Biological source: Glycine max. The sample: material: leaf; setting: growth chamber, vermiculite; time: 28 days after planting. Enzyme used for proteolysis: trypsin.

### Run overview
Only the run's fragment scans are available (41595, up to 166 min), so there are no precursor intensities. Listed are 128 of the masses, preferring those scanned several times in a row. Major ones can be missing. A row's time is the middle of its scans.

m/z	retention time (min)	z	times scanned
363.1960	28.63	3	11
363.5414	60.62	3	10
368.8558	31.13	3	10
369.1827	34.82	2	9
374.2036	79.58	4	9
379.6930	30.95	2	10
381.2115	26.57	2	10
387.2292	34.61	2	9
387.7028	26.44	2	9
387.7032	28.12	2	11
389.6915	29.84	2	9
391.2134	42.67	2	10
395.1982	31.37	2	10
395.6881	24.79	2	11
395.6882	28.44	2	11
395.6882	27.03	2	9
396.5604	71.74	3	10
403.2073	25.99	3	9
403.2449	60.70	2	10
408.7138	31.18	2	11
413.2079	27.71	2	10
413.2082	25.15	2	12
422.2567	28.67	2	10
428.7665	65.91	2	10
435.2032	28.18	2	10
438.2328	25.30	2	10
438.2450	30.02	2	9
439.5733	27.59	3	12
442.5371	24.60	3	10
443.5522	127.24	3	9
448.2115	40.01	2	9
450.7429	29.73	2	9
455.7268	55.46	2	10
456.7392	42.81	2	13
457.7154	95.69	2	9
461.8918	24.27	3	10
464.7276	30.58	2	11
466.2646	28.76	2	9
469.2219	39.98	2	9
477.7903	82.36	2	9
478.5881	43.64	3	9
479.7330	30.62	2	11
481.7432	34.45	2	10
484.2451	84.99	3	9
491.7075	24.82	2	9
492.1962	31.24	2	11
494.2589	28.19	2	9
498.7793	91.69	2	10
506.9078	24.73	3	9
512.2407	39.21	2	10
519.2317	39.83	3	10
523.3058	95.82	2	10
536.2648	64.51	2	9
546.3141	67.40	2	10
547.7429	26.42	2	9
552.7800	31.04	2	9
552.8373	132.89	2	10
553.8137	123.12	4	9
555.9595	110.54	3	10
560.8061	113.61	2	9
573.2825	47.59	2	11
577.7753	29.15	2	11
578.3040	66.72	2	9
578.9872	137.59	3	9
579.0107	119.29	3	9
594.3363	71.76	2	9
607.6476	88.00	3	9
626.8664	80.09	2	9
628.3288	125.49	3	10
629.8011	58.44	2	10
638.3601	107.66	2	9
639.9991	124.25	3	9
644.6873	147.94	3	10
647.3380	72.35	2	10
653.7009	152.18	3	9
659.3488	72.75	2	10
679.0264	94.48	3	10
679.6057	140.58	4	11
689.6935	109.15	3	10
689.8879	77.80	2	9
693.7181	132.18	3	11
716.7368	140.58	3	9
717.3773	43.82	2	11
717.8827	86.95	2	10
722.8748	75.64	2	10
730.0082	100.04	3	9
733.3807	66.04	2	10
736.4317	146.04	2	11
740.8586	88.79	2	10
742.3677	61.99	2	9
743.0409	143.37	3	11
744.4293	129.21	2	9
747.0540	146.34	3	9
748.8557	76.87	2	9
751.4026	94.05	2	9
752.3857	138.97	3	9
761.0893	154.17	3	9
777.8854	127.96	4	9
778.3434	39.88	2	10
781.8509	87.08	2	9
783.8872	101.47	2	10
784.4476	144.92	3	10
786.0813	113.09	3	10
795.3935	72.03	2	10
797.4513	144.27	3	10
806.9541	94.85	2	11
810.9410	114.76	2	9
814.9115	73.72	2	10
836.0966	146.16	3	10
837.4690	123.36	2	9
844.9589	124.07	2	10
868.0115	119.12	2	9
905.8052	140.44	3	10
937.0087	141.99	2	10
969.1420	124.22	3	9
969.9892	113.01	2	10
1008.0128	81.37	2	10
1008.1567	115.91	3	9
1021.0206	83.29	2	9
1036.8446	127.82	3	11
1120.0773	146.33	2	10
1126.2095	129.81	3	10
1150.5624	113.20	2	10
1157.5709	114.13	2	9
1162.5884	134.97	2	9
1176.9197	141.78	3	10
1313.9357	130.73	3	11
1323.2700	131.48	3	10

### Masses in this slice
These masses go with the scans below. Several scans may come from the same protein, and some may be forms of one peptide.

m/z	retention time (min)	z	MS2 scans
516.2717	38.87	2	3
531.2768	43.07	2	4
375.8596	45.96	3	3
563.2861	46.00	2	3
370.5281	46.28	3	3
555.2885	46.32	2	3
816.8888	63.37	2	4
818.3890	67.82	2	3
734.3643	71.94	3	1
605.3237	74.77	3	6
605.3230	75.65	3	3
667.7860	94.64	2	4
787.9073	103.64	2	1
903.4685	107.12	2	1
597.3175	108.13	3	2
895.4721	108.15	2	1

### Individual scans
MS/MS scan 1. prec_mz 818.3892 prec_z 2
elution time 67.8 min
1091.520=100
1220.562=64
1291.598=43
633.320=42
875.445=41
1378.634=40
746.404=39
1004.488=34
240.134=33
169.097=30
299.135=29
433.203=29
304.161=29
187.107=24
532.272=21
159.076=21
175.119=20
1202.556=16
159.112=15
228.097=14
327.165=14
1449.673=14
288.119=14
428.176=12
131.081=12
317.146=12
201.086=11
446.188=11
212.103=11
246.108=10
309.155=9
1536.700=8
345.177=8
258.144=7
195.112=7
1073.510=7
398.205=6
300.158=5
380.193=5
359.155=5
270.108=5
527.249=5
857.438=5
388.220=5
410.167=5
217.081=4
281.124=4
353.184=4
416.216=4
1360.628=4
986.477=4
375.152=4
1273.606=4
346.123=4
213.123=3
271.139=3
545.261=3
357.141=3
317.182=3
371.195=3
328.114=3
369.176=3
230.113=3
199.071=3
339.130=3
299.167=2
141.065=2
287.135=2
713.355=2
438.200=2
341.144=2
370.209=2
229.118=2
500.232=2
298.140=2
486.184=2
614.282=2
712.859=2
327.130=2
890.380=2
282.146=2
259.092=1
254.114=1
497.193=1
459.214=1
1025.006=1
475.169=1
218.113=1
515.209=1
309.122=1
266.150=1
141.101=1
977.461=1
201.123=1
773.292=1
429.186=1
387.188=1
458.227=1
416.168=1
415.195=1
Top hit: VSASAESEELTVEER (0.99)
Protein: 14-3-3 protein SGF14k (SGF14K, A0A0R0GRY6)
Fragment ions:
mz,ion
131.08,int SA-CO
141.07,int SA-H2O
159.08,int SA
159.11,a2+
169.10,b2-H2O+
175.12,y1+
187.11,b2+
199.07,int ES-H2O
201.09,int AE
201.12,int TV
212.10,int ASA-H2O
217.08,int ES
228.10,int SAS-H2O
229.12,int VE
230.11,int ASA
240.13,b3-H2O+
246.11,int SAS
258.14,b3+
259.09,int EE
270.11,int SAE-H2O
287.14,y2-NH3+
288.12,int SAE
304.16,y2+
317.15,int SASA
317.18,a4+
327.17,b4-H2O+
328.11,int ESE-H2O
345.18,b4+
346.12,int ESE
359.16,int ASAE
375.15,int SAES
388.22,a5+
398.21,b5-H2O+
415.20,y3-H2O+
416.22,b5+
433.20,y3+
475.17,int ESEE
527.25,b6-H2O+
532.27,y4+
545.26,b6+
614.28,b7-H2O+
633.32,y5+
746.40,y6+
857.44,y7-H2O+
875.45,y7+
890.38,b9+
986.48,y8-H2O+
1004.49,y8+
1073.51,y9-H2O+
1091.52,y9+
1202.56,y10-H2O+
1220.56,y10+
1291.60,y11+
1360.63,y12-H2O+
1378.63,y12+
1449.67,y13+
1536.70,y14+

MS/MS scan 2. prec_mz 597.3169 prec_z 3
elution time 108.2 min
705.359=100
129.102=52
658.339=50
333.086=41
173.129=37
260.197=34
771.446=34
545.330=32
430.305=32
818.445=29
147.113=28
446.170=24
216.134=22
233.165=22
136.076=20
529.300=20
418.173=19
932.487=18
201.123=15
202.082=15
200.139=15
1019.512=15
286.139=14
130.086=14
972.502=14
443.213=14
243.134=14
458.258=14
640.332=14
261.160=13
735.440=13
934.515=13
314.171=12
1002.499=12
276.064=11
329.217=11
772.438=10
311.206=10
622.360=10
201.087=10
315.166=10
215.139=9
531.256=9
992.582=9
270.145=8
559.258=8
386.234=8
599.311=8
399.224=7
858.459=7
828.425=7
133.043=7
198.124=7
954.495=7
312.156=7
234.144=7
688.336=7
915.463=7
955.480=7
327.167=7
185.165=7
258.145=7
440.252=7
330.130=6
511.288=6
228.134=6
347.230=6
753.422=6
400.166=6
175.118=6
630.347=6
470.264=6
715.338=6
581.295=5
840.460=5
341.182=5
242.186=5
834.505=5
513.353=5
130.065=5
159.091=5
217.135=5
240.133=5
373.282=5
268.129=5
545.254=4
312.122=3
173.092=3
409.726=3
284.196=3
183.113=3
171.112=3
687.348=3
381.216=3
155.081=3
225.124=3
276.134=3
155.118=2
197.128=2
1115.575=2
Top hit: SKIEAELSNIC(cam)DGILK (0.99)
Protein: 14-3-3 protein SGF14k (SGF14K, A0A0R0GRY6)
Fragment ions:
mz,ion
129.10,y1-H2O+
130.09,y1-NH3+
133.04,C(cam) immonium
147.11,y1+
171.11,int GI
173.09,int EA-CO
173.13,int LS-CO
183.11,int LS-H2O
198.12,b2-H2O+
200.14,int NI-CO
201.09,int EA
201.12,int LS
202.08,int SN
215.14,int IE-CO
216.13,b2+
225.12,int IE-H2O
228.13,int NI
242.19,y2-H2O+
243.13,int IE
260.20,y2+
276.06,int C(cam)D
284.20,int GIL
286.14,int DGI
311.21,b3-H2O+
314.17,int IEA
315.17,int LSN
329.22,b3+
330.13,int EAE
333.09,int C(cam)DG
373.28,y3+
399.22,int DGIL
409.73,y7++
430.31,y4+
440.25,b4-H2O+
443.21,int IEAE
446.17,int IC(cam)DG
458.26,b4+
511.29,b5-H2O+
529.30,b5+
545.33,y5+
630.35,a6+
640.33,b6-H2O+
658.34,b6+
687.35,y6-H2O+
688.34,y6-NH3+
705.36,y6+
753.42,b7-H2O+
818.45,y7+
840.46,b8-H2O+
858.46,b8+
915.46,y8-NH3+
932.49,y8+
954.50,b9-H2O+
955.48,b9-NH3+
972.50,b9+
1002.50,y9-NH3+
1019.51,y9+
1115.58,y10-NH3+

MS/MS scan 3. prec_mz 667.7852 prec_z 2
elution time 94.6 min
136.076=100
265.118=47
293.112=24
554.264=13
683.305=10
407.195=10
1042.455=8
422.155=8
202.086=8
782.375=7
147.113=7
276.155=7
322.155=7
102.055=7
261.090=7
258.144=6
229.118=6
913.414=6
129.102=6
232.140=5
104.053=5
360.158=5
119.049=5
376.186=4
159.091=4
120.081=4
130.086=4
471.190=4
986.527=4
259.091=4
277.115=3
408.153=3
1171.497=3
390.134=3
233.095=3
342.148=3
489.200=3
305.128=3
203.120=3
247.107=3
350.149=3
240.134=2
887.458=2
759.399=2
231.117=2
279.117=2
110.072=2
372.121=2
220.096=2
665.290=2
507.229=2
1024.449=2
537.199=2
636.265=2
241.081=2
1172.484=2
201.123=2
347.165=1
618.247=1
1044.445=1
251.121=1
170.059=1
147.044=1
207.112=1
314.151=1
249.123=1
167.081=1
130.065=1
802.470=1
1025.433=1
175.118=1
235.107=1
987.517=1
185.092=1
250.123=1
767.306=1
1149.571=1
Top hit: YEEMVEFMEK (0.99)
Protein: 14-3-3 protein SGF14k (SGF14K, A0A0R0GRY6)
Fragment ions:
mz,ion
102.06,E immonium
104.05,M immonium
120.08,F immonium
129.10,y1-H2O+
130.09,y1-NH3+
136.08,Y immonium
147.11,y1+
201.12,int VE-CO
203.12,int MV-CO
229.12,int VE
231.12,int MV
233.10,int EM-CO
241.08,int EE-H2O
251.12,int FM-CO
258.14,y2-H2O+
259.09,int EE
261.09,int EM
265.12,a2+
276.16,y2+
279.12,int FM
293.11,b2+
342.15,int EMV-H2O
360.16,int EMV
372.12,int EEM-H2O
376.19,int VEF
390.13,int EEM
407.20,y3+
422.16,b3+
489.20,int EEMV
507.23,int MVEF
537.20,int EFME
554.26,y4+
665.29,y5-H2O+
683.31,y5+
782.38,y6+
913.41,y7+
1024.45,y8-H2O+
1025.43,y8-NH3+
1042.46,y8+
1171.50,y9+

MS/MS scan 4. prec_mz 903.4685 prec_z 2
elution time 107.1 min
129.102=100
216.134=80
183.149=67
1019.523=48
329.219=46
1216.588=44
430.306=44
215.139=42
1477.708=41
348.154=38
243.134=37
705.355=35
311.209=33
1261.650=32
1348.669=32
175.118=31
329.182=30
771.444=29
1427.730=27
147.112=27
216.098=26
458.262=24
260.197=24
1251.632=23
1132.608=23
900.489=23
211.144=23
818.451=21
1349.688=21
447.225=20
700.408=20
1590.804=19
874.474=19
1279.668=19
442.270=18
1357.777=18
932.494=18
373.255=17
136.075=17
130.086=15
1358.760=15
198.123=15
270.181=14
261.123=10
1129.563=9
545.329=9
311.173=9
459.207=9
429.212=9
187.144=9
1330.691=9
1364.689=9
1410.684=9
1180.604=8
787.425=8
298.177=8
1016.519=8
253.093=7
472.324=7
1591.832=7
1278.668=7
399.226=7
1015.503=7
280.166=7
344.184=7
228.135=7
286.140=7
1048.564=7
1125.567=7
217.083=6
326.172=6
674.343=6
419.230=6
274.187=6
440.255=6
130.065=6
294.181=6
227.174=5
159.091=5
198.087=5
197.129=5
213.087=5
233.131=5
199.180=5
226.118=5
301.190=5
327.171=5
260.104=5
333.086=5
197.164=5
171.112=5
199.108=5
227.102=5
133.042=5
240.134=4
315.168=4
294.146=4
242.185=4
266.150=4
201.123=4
Top hit: SKIESELSNIC(cam)DGILK (0.99)
Protein: a variant or close relative of 14-3-3 protein SGF14k (SGF14K, A0A0R0GRY6)
Fragment ions:
mz,ion
129.10,y1-H2O+
130.09,y1-NH3+
133.04,C(cam) immonium
147.11,y1+
198.12,b2-H2O+
199.11,b2-NH3+
216.13,b2+
242.19,y2-H2O+
260.20,y2+
286.14,int DGI
311.21,b3-H2O+
315.17,int LSN
329.22,b3+
333.09,int C(cam)DG
399.23,int DGIL
429.21,b8-NH3++
430.31,y4+
440.26,b4-H2O+
458.26,b4+
459.21,int IESE
545.33,y5+
674.34,b6+
705.36,y6+
787.43,b7+
818.45,y7+
932.49,y8+
1019.52,y9+
1132.61,y10+
1261.65,y11+
1330.69,y12-H2O+
1348.67,y12+
1477.71,y13+
1590.80,y14+
Probable second peptide in the scan: LETIGNLVHDSVPISNDEANNVVVR [z=3] - y1+ 175.12, b2+ 243.13, y2+ 274.19, b3+ 344.18, y3+ 373.26, y4+ 472.32, y6+ 700.41, y7+ 771.44, y8+ 900.49, y10+ 1129.56, y11+ 1216.59, b12+ 1278.67

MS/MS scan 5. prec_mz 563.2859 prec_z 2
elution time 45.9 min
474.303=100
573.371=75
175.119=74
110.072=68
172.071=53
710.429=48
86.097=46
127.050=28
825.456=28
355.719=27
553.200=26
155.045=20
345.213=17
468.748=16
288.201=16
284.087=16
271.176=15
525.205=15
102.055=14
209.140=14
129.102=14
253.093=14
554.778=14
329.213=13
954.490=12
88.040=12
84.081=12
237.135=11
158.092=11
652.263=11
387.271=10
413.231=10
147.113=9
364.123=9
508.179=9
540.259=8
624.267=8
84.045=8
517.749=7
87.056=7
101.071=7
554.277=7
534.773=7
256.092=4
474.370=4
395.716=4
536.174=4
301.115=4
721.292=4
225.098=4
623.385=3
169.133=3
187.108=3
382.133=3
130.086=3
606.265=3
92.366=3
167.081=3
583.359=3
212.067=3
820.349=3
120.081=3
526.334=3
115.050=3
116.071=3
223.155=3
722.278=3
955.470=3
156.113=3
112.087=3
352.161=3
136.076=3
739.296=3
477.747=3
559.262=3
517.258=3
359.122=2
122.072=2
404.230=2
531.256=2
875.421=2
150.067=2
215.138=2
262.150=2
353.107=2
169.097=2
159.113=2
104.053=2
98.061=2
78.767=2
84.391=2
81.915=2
Top hit: GNEDHVSVIR (0.99)
Protein: a variant or close relative of 14-3-3 protein SGF14k (SGF14K, A0A0R0GRY6)
Fragment ions:
mz,ion
84.05,E-H2O immonium
86.10,L/I immonium
87.06,N immonium
88.04,D immonium
102.06,E immonium
110.07,H immonium
112.09,R-NH3 immonium
155.05,b2-NH3+
158.09,y1-NH3+
159.11,int VS-CO
169.10,int VS-H2O
172.07,b2+
175.12,y1+
187.11,int VS
209.14,int HV-CO
225.10,int DH-CO
237.14,int HV
253.09,int DH
271.18,y2-NH3+
284.09,b3-NH3+
288.20,y2+
301.12,b3+
352.16,int DHV
355.72,y6++
359.12,int NED
364.12,int EDH-H2O
382.13,int EDH
387.27,y3+
404.23,y7-H2O++
413.23,y7++
468.75,y8-H2O++
474.30,y4+
477.75,y8++
525.21,a5+
534.77,y9++
536.17,b5-NH3+
553.20,b5+
554.28,parent-H2O++
554.78,parent-NH3++
573.37,y5+
652.26,b6+
710.43,y6+
721.29,b7-H2O+
722.28,b7-NH3+
739.30,b7+
820.35,b8-H2O+
825.46,y7+
954.49,y8+

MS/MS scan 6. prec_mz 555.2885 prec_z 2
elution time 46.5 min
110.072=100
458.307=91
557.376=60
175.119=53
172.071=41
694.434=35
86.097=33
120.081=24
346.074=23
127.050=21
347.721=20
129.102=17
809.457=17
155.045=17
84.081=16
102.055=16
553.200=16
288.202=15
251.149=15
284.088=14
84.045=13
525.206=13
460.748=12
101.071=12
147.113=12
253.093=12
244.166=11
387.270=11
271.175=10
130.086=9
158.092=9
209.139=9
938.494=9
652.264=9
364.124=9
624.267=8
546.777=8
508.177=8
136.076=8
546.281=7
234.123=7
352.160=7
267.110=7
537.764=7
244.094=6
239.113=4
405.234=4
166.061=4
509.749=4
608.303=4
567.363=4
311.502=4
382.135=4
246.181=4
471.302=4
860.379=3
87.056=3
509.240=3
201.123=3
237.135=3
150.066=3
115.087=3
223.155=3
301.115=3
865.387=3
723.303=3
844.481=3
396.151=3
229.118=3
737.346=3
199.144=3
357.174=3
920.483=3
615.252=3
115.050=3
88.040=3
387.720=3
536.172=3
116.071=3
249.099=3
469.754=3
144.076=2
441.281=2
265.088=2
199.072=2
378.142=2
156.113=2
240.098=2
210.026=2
Top hit: GNEDHVAVIR (0.99)
Protein: 14-3-3 protein SGF14k (SGF14K, A0A0R0GRY6)
Fragment ions:
mz,ion
84.05,E-H2O immonium
86.10,L/I immonium
87.06,N immonium
88.04,D immonium
102.06,E immonium
110.07,H immonium
144.08,a2+
155.05,b2-NH3+
158.09,y1-NH3+
172.07,b2+
175.12,y1+
209.14,int HV-CO
237.14,int HV
244.09,int NE
253.09,int DH
271.18,y2-NH3+
284.09,b3-NH3+
288.20,y2+
301.12,b3+
347.72,y6++
352.16,int DHV
364.12,int EDH-H2O
382.14,int EDH
387.27,y3+
405.23,y7++
441.28,y4-NH3+
458.31,y4+
460.75,y8-H2O++
469.75,y8++
525.21,a5+
536.17,b5-NH3+
546.28,parent-H2O++
546.78,parent-NH3++
553.20,b5+
557.38,y5+
652.26,b6+
694.43,y6+
723.30,b7+
809.46,y7+
938.49,y8+

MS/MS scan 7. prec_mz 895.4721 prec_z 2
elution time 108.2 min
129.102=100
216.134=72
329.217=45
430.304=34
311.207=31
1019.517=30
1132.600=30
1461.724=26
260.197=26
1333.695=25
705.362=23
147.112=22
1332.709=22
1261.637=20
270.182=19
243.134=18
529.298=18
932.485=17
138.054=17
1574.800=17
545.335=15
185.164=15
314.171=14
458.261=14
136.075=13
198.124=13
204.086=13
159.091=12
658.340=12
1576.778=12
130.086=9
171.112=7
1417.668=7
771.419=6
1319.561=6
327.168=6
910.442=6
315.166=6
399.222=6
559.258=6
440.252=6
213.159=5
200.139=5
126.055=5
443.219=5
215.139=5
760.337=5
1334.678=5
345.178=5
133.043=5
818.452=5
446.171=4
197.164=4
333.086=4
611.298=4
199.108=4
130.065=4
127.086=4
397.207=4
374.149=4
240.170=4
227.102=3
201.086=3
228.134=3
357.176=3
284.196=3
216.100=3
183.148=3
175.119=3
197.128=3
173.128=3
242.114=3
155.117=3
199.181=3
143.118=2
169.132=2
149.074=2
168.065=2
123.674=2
Same neutral mass as scan 2, in a different charge state and at about the same time. The peaks in common include that scan's y1+, y2+, y4+, y5+, y6+, y7+, y8+ and y9+.
Top hit: SKIEAELSNIC(cam)DGILK (0.99)
Protein: 14-3-3 protein SGF14k (SGF14K, A0A0R0GRY6)
Fragment ions:
mz,ion
129.10,y1-H2O+
130.09,y1-NH3+
133.04,C(cam) immonium
143.12,int GI-CO
147.11,y1+
171.11,int GI
198.12,b2-H2O+
199.11,b2-NH3+
200.14,int NI-CO
201.09,int EA
215.14,int IE-CO
216.13,b2+
228.13,int NI
243.13,int IE
260.20,y2+
284.20,int GIL
311.21,b3-H2O+
314.17,int IEA
315.17,int LSN
329.22,b3+
333.09,int C(cam)DG
399.22,int DGIL
430.30,y4+
440.25,b4-H2O+
446.17,int IC(cam)DG
458.26,b4+
529.30,b5+
545.34,y5+
658.34,b6+
705.36,y6+
771.42,b7+
818.45,y7+
932.49,y8+
1019.52,y9+
1132.60,y10+
1261.64,y11+
1417.67,b13+
1461.72,y13+
1574.80,y14+

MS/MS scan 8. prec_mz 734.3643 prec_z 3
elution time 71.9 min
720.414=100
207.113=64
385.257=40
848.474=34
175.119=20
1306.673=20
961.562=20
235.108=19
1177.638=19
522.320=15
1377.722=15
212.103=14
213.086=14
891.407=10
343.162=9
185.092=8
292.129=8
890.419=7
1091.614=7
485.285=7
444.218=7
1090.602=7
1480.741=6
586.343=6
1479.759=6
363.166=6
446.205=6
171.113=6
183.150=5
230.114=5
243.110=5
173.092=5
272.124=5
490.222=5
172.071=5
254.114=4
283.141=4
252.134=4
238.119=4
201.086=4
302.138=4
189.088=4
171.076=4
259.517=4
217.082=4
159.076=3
Top hit: AYQTASTTAESELQPTHPIR (0.99)
Protein: a variant or close relative of 14-3-3 protein SGF14k (SGF14K, A0A0R0GRY6)
Fragment ions:
mz,ion
159.08,int AS
171.08,int ST-H2O
173.09,int TA
175.12,y1+
189.09,int ST
201.09,int AE
207.11,a2+
212.10,int QT-H2O
217.08,int ES
230.11,int QT
235.11,b2+
292.13,int YQ
363.17,b3+
385.26,y3+
446.21,b4-H2O+
522.32,y4+
720.41,y6+
848.47,y7+
961.56,y8+
1090.60,y9+
1091.61,y9+ M+1
1177.64,y10+
1306.67,y11+
1377.72,y12+

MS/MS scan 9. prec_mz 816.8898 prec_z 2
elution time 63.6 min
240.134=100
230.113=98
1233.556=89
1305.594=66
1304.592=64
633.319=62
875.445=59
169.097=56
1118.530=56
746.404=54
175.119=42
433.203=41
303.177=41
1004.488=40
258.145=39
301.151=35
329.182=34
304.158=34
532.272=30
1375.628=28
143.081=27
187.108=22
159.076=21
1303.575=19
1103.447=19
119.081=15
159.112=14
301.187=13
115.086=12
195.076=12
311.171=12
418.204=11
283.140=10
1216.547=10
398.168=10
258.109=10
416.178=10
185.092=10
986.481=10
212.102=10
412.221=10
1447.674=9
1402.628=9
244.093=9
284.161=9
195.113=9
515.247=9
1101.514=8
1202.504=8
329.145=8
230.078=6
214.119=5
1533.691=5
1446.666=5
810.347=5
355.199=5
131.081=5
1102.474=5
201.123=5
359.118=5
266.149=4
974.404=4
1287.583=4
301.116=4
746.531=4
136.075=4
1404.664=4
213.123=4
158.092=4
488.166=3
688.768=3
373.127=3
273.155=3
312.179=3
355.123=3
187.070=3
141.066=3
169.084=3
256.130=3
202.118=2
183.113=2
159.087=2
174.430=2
Top hit: VSAAADNEELTVEER (0.99)
Protein: a variant or close relative of 14-3-3 protein SGF14k (SGF14K, A0A0R0GRY6)
Fragment ions:
mz,ion
115.09,int AA-CO
131.08,int SA-CO
141.07,int SA-H2O
143.08,int AA
158.09,y1-NH3+
159.08,int SA
159.11,a2+
169.10,b2-H2O+
175.12,y1+
183.11,int TV-H2O
187.07,int AD
187.11,b2+
201.12,int TV
212.10,int SAA-H2O
214.12,int AAA
230.08,int DN
230.11,int SAA
240.13,b3-H2O+
244.09,int NE
258.11,int AAD
258.15,b3+
301.12,int ADN
301.15,int SAAA
301.19,a4+
304.16,y2+
311.17,b4-H2O+
329.15,int AAAD
329.18,b4+
359.12,int DNE
416.18,y3-NH3+
433.20,y3+
515.25,b6+
532.27,y4+
633.32,y5+
746.40,y6+
875.45,y7+
986.48,y8-H2O+
1004.49,y8+
1101.51,b11+
1118.53,y9+
1233.56,y10+
1304.59,y11+
1305.59,y11+ M+1
1375.63,y12+
1446.67,y13+
1533.69,y14+

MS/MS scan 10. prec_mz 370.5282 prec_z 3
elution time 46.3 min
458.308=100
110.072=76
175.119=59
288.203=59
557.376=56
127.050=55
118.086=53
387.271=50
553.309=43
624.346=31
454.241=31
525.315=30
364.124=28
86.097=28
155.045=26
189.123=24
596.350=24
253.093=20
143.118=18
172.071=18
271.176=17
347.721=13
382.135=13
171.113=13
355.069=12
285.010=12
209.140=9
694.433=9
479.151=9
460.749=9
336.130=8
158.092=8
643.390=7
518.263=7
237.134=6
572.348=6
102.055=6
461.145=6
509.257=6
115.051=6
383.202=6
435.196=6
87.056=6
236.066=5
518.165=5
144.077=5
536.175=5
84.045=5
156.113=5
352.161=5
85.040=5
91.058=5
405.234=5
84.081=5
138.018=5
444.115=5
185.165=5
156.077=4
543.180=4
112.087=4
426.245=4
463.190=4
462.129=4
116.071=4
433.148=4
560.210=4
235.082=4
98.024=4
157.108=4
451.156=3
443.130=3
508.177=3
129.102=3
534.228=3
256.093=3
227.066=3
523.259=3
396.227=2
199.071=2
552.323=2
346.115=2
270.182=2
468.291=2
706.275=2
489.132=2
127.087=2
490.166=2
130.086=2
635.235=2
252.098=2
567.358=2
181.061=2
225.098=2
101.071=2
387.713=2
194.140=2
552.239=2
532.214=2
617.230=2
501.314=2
The same neutral mass as scan 6, at another charge and at about the same time. Shared peaks include that scan's y1+, y2+, y3+, y4+, y5+, y6+, y6++ and y7++.
Top hit: GNEDHVAVIR (0.99)
Protein: 14-3-3 protein SGF14k (SGF14K, A0A0R0GRY6)
Fragment ions:
mz,ion
84.05,E-H2O immonium
86.10,L/I immonium
87.06,N immonium
102.06,E immonium
110.07,H immonium
112.09,R-NH3 immonium
143.12,int VA-CO
144.08,a2+
155.05,b2-NH3+
157.11,y1-H2O+
158.09,y1-NH3+
171.11,int VA
172.07,b2+
175.12,y1+
194.14,y3++
209.14,int HV-CO
225.10,int DH-CO
237.13,int HV
253.09,int DH
270.18,int VAV
271.18,y2-NH3+
288.20,y2+
347.72,y6++
352.16,int DHV
364.12,int EDH-H2O
382.14,int EDH
387.27,y3+
396.23,y7-H2O++
405.23,y7++
458.31,y4+
460.75,y8-H2O++
518.26,y9-NH3++
536.18,b5-NH3+
557.38,y5+
635.24,b6-NH3+
694.43,y6+
706.28,b7-NH3+

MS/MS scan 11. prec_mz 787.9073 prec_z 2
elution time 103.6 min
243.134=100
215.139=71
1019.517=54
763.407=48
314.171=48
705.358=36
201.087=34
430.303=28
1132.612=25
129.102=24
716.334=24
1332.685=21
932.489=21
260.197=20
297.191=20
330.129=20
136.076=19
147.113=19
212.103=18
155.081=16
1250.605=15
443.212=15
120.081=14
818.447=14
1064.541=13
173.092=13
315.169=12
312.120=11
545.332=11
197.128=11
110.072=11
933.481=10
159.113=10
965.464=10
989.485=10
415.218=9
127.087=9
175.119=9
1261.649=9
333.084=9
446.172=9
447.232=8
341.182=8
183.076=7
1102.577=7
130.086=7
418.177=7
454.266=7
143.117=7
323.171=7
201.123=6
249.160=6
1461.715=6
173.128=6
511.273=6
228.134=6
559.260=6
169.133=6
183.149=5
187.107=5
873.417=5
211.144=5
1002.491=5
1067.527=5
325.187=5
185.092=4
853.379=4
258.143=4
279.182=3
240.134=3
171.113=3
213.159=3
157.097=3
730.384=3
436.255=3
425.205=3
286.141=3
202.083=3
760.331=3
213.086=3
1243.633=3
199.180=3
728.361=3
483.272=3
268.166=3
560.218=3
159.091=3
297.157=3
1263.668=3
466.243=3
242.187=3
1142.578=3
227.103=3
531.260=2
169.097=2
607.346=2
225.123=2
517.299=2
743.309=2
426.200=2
Relative to scan 2, the neutral mass is about 215.13 Da lighter. Shared peaks include scan 2's y1+, y2+, y4+, y5+, y6+, y7+, y8+ and y9+. Moved by the same mass: scan 2's b4+ to 243.13 (b2+ here), b5+ to 314.17 (b3+ here), b6+ to 443.21 (b4+ here).
Top hit: IEAELSNIC(cam)DGILK (0.99)
Protein: 14-3-3 protein SGF14k (SGF14K, A0A0R0GRY6)
Fragment ions:
mz,ion
129.10,y1-H2O+
130.09,y1-NH3+
143.12,int GI-CO
147.11,y1+
171.11,int GI
173.09,int EA-CO
173.13,int LS-CO
183.08,int EA-H2O
201.09,int EA
201.12,int LS
202.08,int SN
215.14,a2+
225.12,b2-H2O+
228.13,int NI
242.19,y2-H2O+
243.13,b2+
260.20,y2+
286.14,int DGI
297.16,int LSN-H2O
312.12,int EAE-H2O
314.17,b3+
315.17,int LSN
330.13,int EAE
333.08,int C(cam)DG
415.22,a4+
425.21,b4-H2O+
430.30,y4+
443.21,b4+
446.17,int IC(cam)DG
545.33,y5+
705.36,y6+
818.45,y7+
932.49,y8+
1002.49,y9-NH3+
1019.52,y9+
1132.61,y10+
1243.63,y11-H2O+
1261.65,y11+
1332.69,y12+
1461.72,y13+

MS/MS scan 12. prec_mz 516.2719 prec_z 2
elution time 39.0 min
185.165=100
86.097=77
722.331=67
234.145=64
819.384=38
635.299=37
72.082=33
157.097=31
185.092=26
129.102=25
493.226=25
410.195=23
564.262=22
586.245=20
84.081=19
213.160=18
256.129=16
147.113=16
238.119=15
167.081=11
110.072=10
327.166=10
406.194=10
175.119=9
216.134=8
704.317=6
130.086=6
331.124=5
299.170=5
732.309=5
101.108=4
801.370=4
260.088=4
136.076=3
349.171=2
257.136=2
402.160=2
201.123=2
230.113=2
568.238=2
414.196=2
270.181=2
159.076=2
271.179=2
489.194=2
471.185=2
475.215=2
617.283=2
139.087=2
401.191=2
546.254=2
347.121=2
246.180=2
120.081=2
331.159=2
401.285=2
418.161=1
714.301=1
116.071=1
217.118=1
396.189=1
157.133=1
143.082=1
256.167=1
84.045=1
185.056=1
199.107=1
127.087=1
Top hit: LVPSAASGDSK (0.99)
Protein: 14-3-3 protein SGF14k (SGF14K, A0A0R0GRY6)
Fragment ions:
mz,ion
72.08,V immonium
84.08,K-NH3 immonium
86.10,L/I immonium
101.11,K immonium
129.10,y1-H2O+
130.09,y1-NH3+
143.08,int AA
147.11,y1+
157.10,int PS-CO
159.08,int SA
167.08,int PS-H2O
185.09,int PS
185.17,a2+
213.16,b2+
216.13,y2-H2O+
217.12,y2-NH3+
230.11,int SAA
234.15,y2+
238.12,int PSA-H2O
256.13,int PSA
260.09,int SGD
327.17,int PSAA
331.12,int ASGD
331.16,y3-H2O+
347.12,int SGDS
349.17,y3+
401.19,y9-H2O++
406.19,y4+
410.20,y9++
414.20,int PSAAS
475.22,y5-H2O+
493.23,y5+
546.25,y6-H2O+
564.26,y6+
617.28,y7-H2O+
635.30,y7+
704.32,y8-H2O+
722.33,y8+
801.37,y9-H2O+
819.38,y9+

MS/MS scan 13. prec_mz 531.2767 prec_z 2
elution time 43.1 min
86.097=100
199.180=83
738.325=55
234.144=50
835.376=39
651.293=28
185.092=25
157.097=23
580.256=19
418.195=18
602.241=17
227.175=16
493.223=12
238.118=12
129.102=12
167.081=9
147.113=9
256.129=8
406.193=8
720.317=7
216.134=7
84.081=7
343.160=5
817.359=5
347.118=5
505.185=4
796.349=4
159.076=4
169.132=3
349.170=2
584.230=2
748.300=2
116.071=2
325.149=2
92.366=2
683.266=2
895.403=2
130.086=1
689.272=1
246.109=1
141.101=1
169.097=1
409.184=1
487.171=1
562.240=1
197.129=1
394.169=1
Top hit: LIPSASSGDSK (0.99)
Protein: a variant or close relative of 14-3-3 protein SGF14k (SGF14K, A0A0R0GRY6)
Fragment ions:
mz,ion
84.08,K-NH3 immonium
86.10,L/I immonium
129.10,y1-H2O+
130.09,y1-NH3+
147.11,y1+
157.10,int PS-CO
159.08,int SA
167.08,int PS-H2O
185.09,int PS
199.18,a2+
216.13,y2-H2O+
227.18,b2+
234.14,y2+
238.12,int PSA-H2O
246.11,int SAS
256.13,int PSA
343.16,int PSAS
347.12,int SSGD
349.17,y3+
406.19,y4+
409.18,y9-H2O++
418.20,y9++
493.22,y5+
562.24,y6-H2O+
580.26,y6+
651.29,y7+
720.32,y8-H2O+
738.33,y8+
817.36,y9-H2O+
835.38,y9+

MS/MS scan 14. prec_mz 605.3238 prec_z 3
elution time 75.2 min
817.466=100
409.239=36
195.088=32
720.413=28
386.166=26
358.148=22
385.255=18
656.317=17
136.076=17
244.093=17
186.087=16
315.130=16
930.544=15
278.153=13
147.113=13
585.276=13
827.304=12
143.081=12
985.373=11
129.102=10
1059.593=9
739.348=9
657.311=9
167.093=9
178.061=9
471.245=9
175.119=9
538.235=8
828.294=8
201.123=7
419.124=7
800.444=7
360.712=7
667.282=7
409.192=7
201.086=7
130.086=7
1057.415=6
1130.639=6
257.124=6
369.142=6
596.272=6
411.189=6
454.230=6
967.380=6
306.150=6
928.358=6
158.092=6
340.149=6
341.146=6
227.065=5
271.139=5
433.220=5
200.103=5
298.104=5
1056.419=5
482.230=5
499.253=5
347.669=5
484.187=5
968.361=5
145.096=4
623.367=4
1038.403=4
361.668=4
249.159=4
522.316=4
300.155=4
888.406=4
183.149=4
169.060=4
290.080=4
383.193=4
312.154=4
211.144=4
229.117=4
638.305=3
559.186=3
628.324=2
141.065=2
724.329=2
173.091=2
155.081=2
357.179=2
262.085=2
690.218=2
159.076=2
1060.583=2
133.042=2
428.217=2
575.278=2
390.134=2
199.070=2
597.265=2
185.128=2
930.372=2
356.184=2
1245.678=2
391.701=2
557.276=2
Top hit: AAQDIANAELPPTHPIR (0.99)
Protein: a variant or close relative of 14-3-3 protein SGF14k (SGF14K, A0A0R0GRY6)
Fragment ions:
mz,ion
143.08,b2+
158.09,y1-NH3+
175.12,y1+
257.12,int ANA
271.14,b3+
300.16,int DIA
315.13,int AQD
357.18,int QDI
360.71,y6++
369.14,b4-NH3+
385.26,y3+
386.17,b4+
409.24,y7++
428.22,int AQDI
433.22,int PPTH
482.23,b5-NH3+
499.25,b5+
522.32,y4+
623.37,y5+
720.41,y6+
800.44,y7-NH3+
817.47,y7+
930.54,y8+
1059.59,y9+
1130.64,y10+
Probable second peptide in the scan: GHYLNATAGTC(cam)EEMMK [z=3] - y1+ 147.11, b2+ 195.09, y2+ 278.15, b3+ 358.15, y3+ 409.19, y4+ 538.24, b5+ 585.28, b6+ 656.32, y5+ 667.28, y6+ 827.30, y7+ 928.36, y8+ 985.37, y9+ 1056.42

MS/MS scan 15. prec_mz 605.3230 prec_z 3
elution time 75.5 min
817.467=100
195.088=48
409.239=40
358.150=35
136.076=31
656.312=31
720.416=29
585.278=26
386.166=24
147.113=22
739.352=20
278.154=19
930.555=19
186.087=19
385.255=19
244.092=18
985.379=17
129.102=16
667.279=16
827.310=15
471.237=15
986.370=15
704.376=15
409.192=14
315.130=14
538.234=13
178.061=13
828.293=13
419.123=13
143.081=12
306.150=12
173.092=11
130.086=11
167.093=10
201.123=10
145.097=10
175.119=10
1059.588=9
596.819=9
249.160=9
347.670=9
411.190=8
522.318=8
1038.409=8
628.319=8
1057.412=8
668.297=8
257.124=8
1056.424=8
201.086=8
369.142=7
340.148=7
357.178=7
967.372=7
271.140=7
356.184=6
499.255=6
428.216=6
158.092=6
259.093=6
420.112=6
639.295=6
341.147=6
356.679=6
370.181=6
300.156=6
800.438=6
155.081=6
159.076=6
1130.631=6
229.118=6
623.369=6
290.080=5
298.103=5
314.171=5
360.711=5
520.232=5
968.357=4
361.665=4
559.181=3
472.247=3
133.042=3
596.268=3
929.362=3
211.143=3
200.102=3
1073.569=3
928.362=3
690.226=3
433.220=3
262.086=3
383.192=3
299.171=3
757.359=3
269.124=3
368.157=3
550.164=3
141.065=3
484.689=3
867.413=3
Same precursor as scan 14 and at about the same time. Recurring here: that scan's y5+, y6+, y6++, y7+, y7++, y8+, y9+ and y10+.
Top hit: AAQDIANAELPPTHPIR (0.99)
Protein: a variant or close relative of 14-3-3 protein SGF14k (SGF14K, A0A0R0GRY6)
Fragment ions:
mz,ion
143.08,b2+
158.09,y1-NH3+
175.12,y1+
257.12,int ANA
271.14,b3+
299.17,int IAN
300.16,int DIA
314.17,int AEL
315.13,int AQD
357.18,int QDI
360.71,y6++
368.16,b4-H2O+
369.14,b4-NH3+
385.26,y3+
386.17,b4+
409.24,y7++
428.22,int AQDI
433.22,int PPTH
499.26,b5+
522.32,y4+
623.37,y5+
720.42,y6+
800.44,y7-NH3+
817.47,y7+
930.56,y8+
1059.59,y9+
1130.63,y10+
Probable second peptide in the scan: GHYLNATAGTC(cam)EEMMK [z=3] - y1+ 147.11, b2+ 195.09, y2+ 278.15, b3+ 358.15, y3+ 409.19, b4+ 471.24, y4+ 538.23, b5+ 585.28, b6+ 656.31, y5+ 667.28, b7+ 757.36, y6+ 827.31, y7+ 928.36, y8+ 985.38

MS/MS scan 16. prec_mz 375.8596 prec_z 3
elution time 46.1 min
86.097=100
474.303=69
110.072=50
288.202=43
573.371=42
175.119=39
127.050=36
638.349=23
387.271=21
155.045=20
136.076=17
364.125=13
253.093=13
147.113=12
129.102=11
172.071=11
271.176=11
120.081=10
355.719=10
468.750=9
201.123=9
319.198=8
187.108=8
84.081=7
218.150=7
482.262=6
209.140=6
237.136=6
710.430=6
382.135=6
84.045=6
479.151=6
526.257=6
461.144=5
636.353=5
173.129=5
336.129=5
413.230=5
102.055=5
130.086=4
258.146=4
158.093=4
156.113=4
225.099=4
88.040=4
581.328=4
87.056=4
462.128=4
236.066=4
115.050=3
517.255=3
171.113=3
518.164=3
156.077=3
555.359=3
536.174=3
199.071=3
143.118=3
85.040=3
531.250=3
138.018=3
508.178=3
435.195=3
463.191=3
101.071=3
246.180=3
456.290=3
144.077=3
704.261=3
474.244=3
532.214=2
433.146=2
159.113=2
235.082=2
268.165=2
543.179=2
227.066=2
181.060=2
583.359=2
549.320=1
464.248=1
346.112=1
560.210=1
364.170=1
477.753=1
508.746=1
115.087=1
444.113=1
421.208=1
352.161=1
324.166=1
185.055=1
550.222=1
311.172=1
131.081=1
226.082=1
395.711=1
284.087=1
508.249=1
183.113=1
Same neutral mass as scan 5, at another charge and at about the same time. Recurring here: that scan's y2+, y3+, y4+, y5+, y6+, y6++, y7++ and y8++.
Top hit: GNEDHVSVIR (0.99)
Protein: a variant or close relative of 14-3-3 protein SGF14k (SGF14K, A0A0R0GRY6)
Fragment ions:
mz,ion
84.05,E-H2O immonium
86.10,L/I immonium
87.06,N immonium
88.04,D immonium
102.06,E immonium
110.07,H immonium
144.08,a2+
155.05,b2-NH3+
158.09,y1-NH3+
159.11,int VS-CO
172.07,b2+
175.12,y1+
187.11,int VS
209.14,int HV-CO
225.10,int DH-CO
237.14,int HV
253.09,int DH
271.18,y2-NH3+
284.09,b3-NH3+
288.20,y2+
324.17,int HVS
352.16,int DHV
355.72,y6++
364.13,int EDH-H2O
382.14,int EDH
387.27,y3+
413.23,y7++
456.29,y4-H2O+
468.75,y8-H2O++
474.30,y4+
477.75,y8++
526.26,y9-NH3++
536.17,b5-NH3+
555.36,y5-H2O+
573.37,y5+
710.43,y6+

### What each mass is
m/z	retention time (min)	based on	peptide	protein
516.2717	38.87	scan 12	LVPSAASGDSK	SGF14K
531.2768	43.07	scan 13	LIPSASSGDSK	a variant or close relative of SGF14K
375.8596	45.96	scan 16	GNEDHVSVIR	a variant or close relative of SGF14K
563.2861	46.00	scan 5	GNEDHVSVIR	a variant or close relative of SGF14K
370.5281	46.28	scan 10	GNEDHVAVIR	SGF14K
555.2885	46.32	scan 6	GNEDHVAVIR	SGF14K
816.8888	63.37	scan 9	VSAAADNEELTVEER	a variant or close relative of SGF14K
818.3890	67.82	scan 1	VSASAESEELTVEER	SGF14K
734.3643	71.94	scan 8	AYQTASTTAESELQPTHPIR	a variant or close relative of SGF14K
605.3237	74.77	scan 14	AAQDIANAELPPTHPIR	a variant or close relative of SGF14K
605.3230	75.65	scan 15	AAQDIANAELPPTHPIR	a variant or close relative of SGF14K
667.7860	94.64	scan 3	YEEMVEFMEK	SGF14K
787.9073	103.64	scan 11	IEAELSNIC(cam)DGILK	SGF14K
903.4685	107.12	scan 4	SKIESELSNIC(cam)DGILK	a variant or close relative of SGF14K
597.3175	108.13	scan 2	SKIEAELSNIC(cam)DGILK	SGF14K
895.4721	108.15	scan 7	SKIEAELSNIC(cam)DGILK	SGF14K

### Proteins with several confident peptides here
- Scans 1, 2, 3, 4, 5, 6, 7, 8, 9, 10, 11, 12, 13, 14, 15 and 16: 12 peptides of 14-3-3 protein SGF14k (SGF14K, A0A0R0GRY6) or of its close relatives.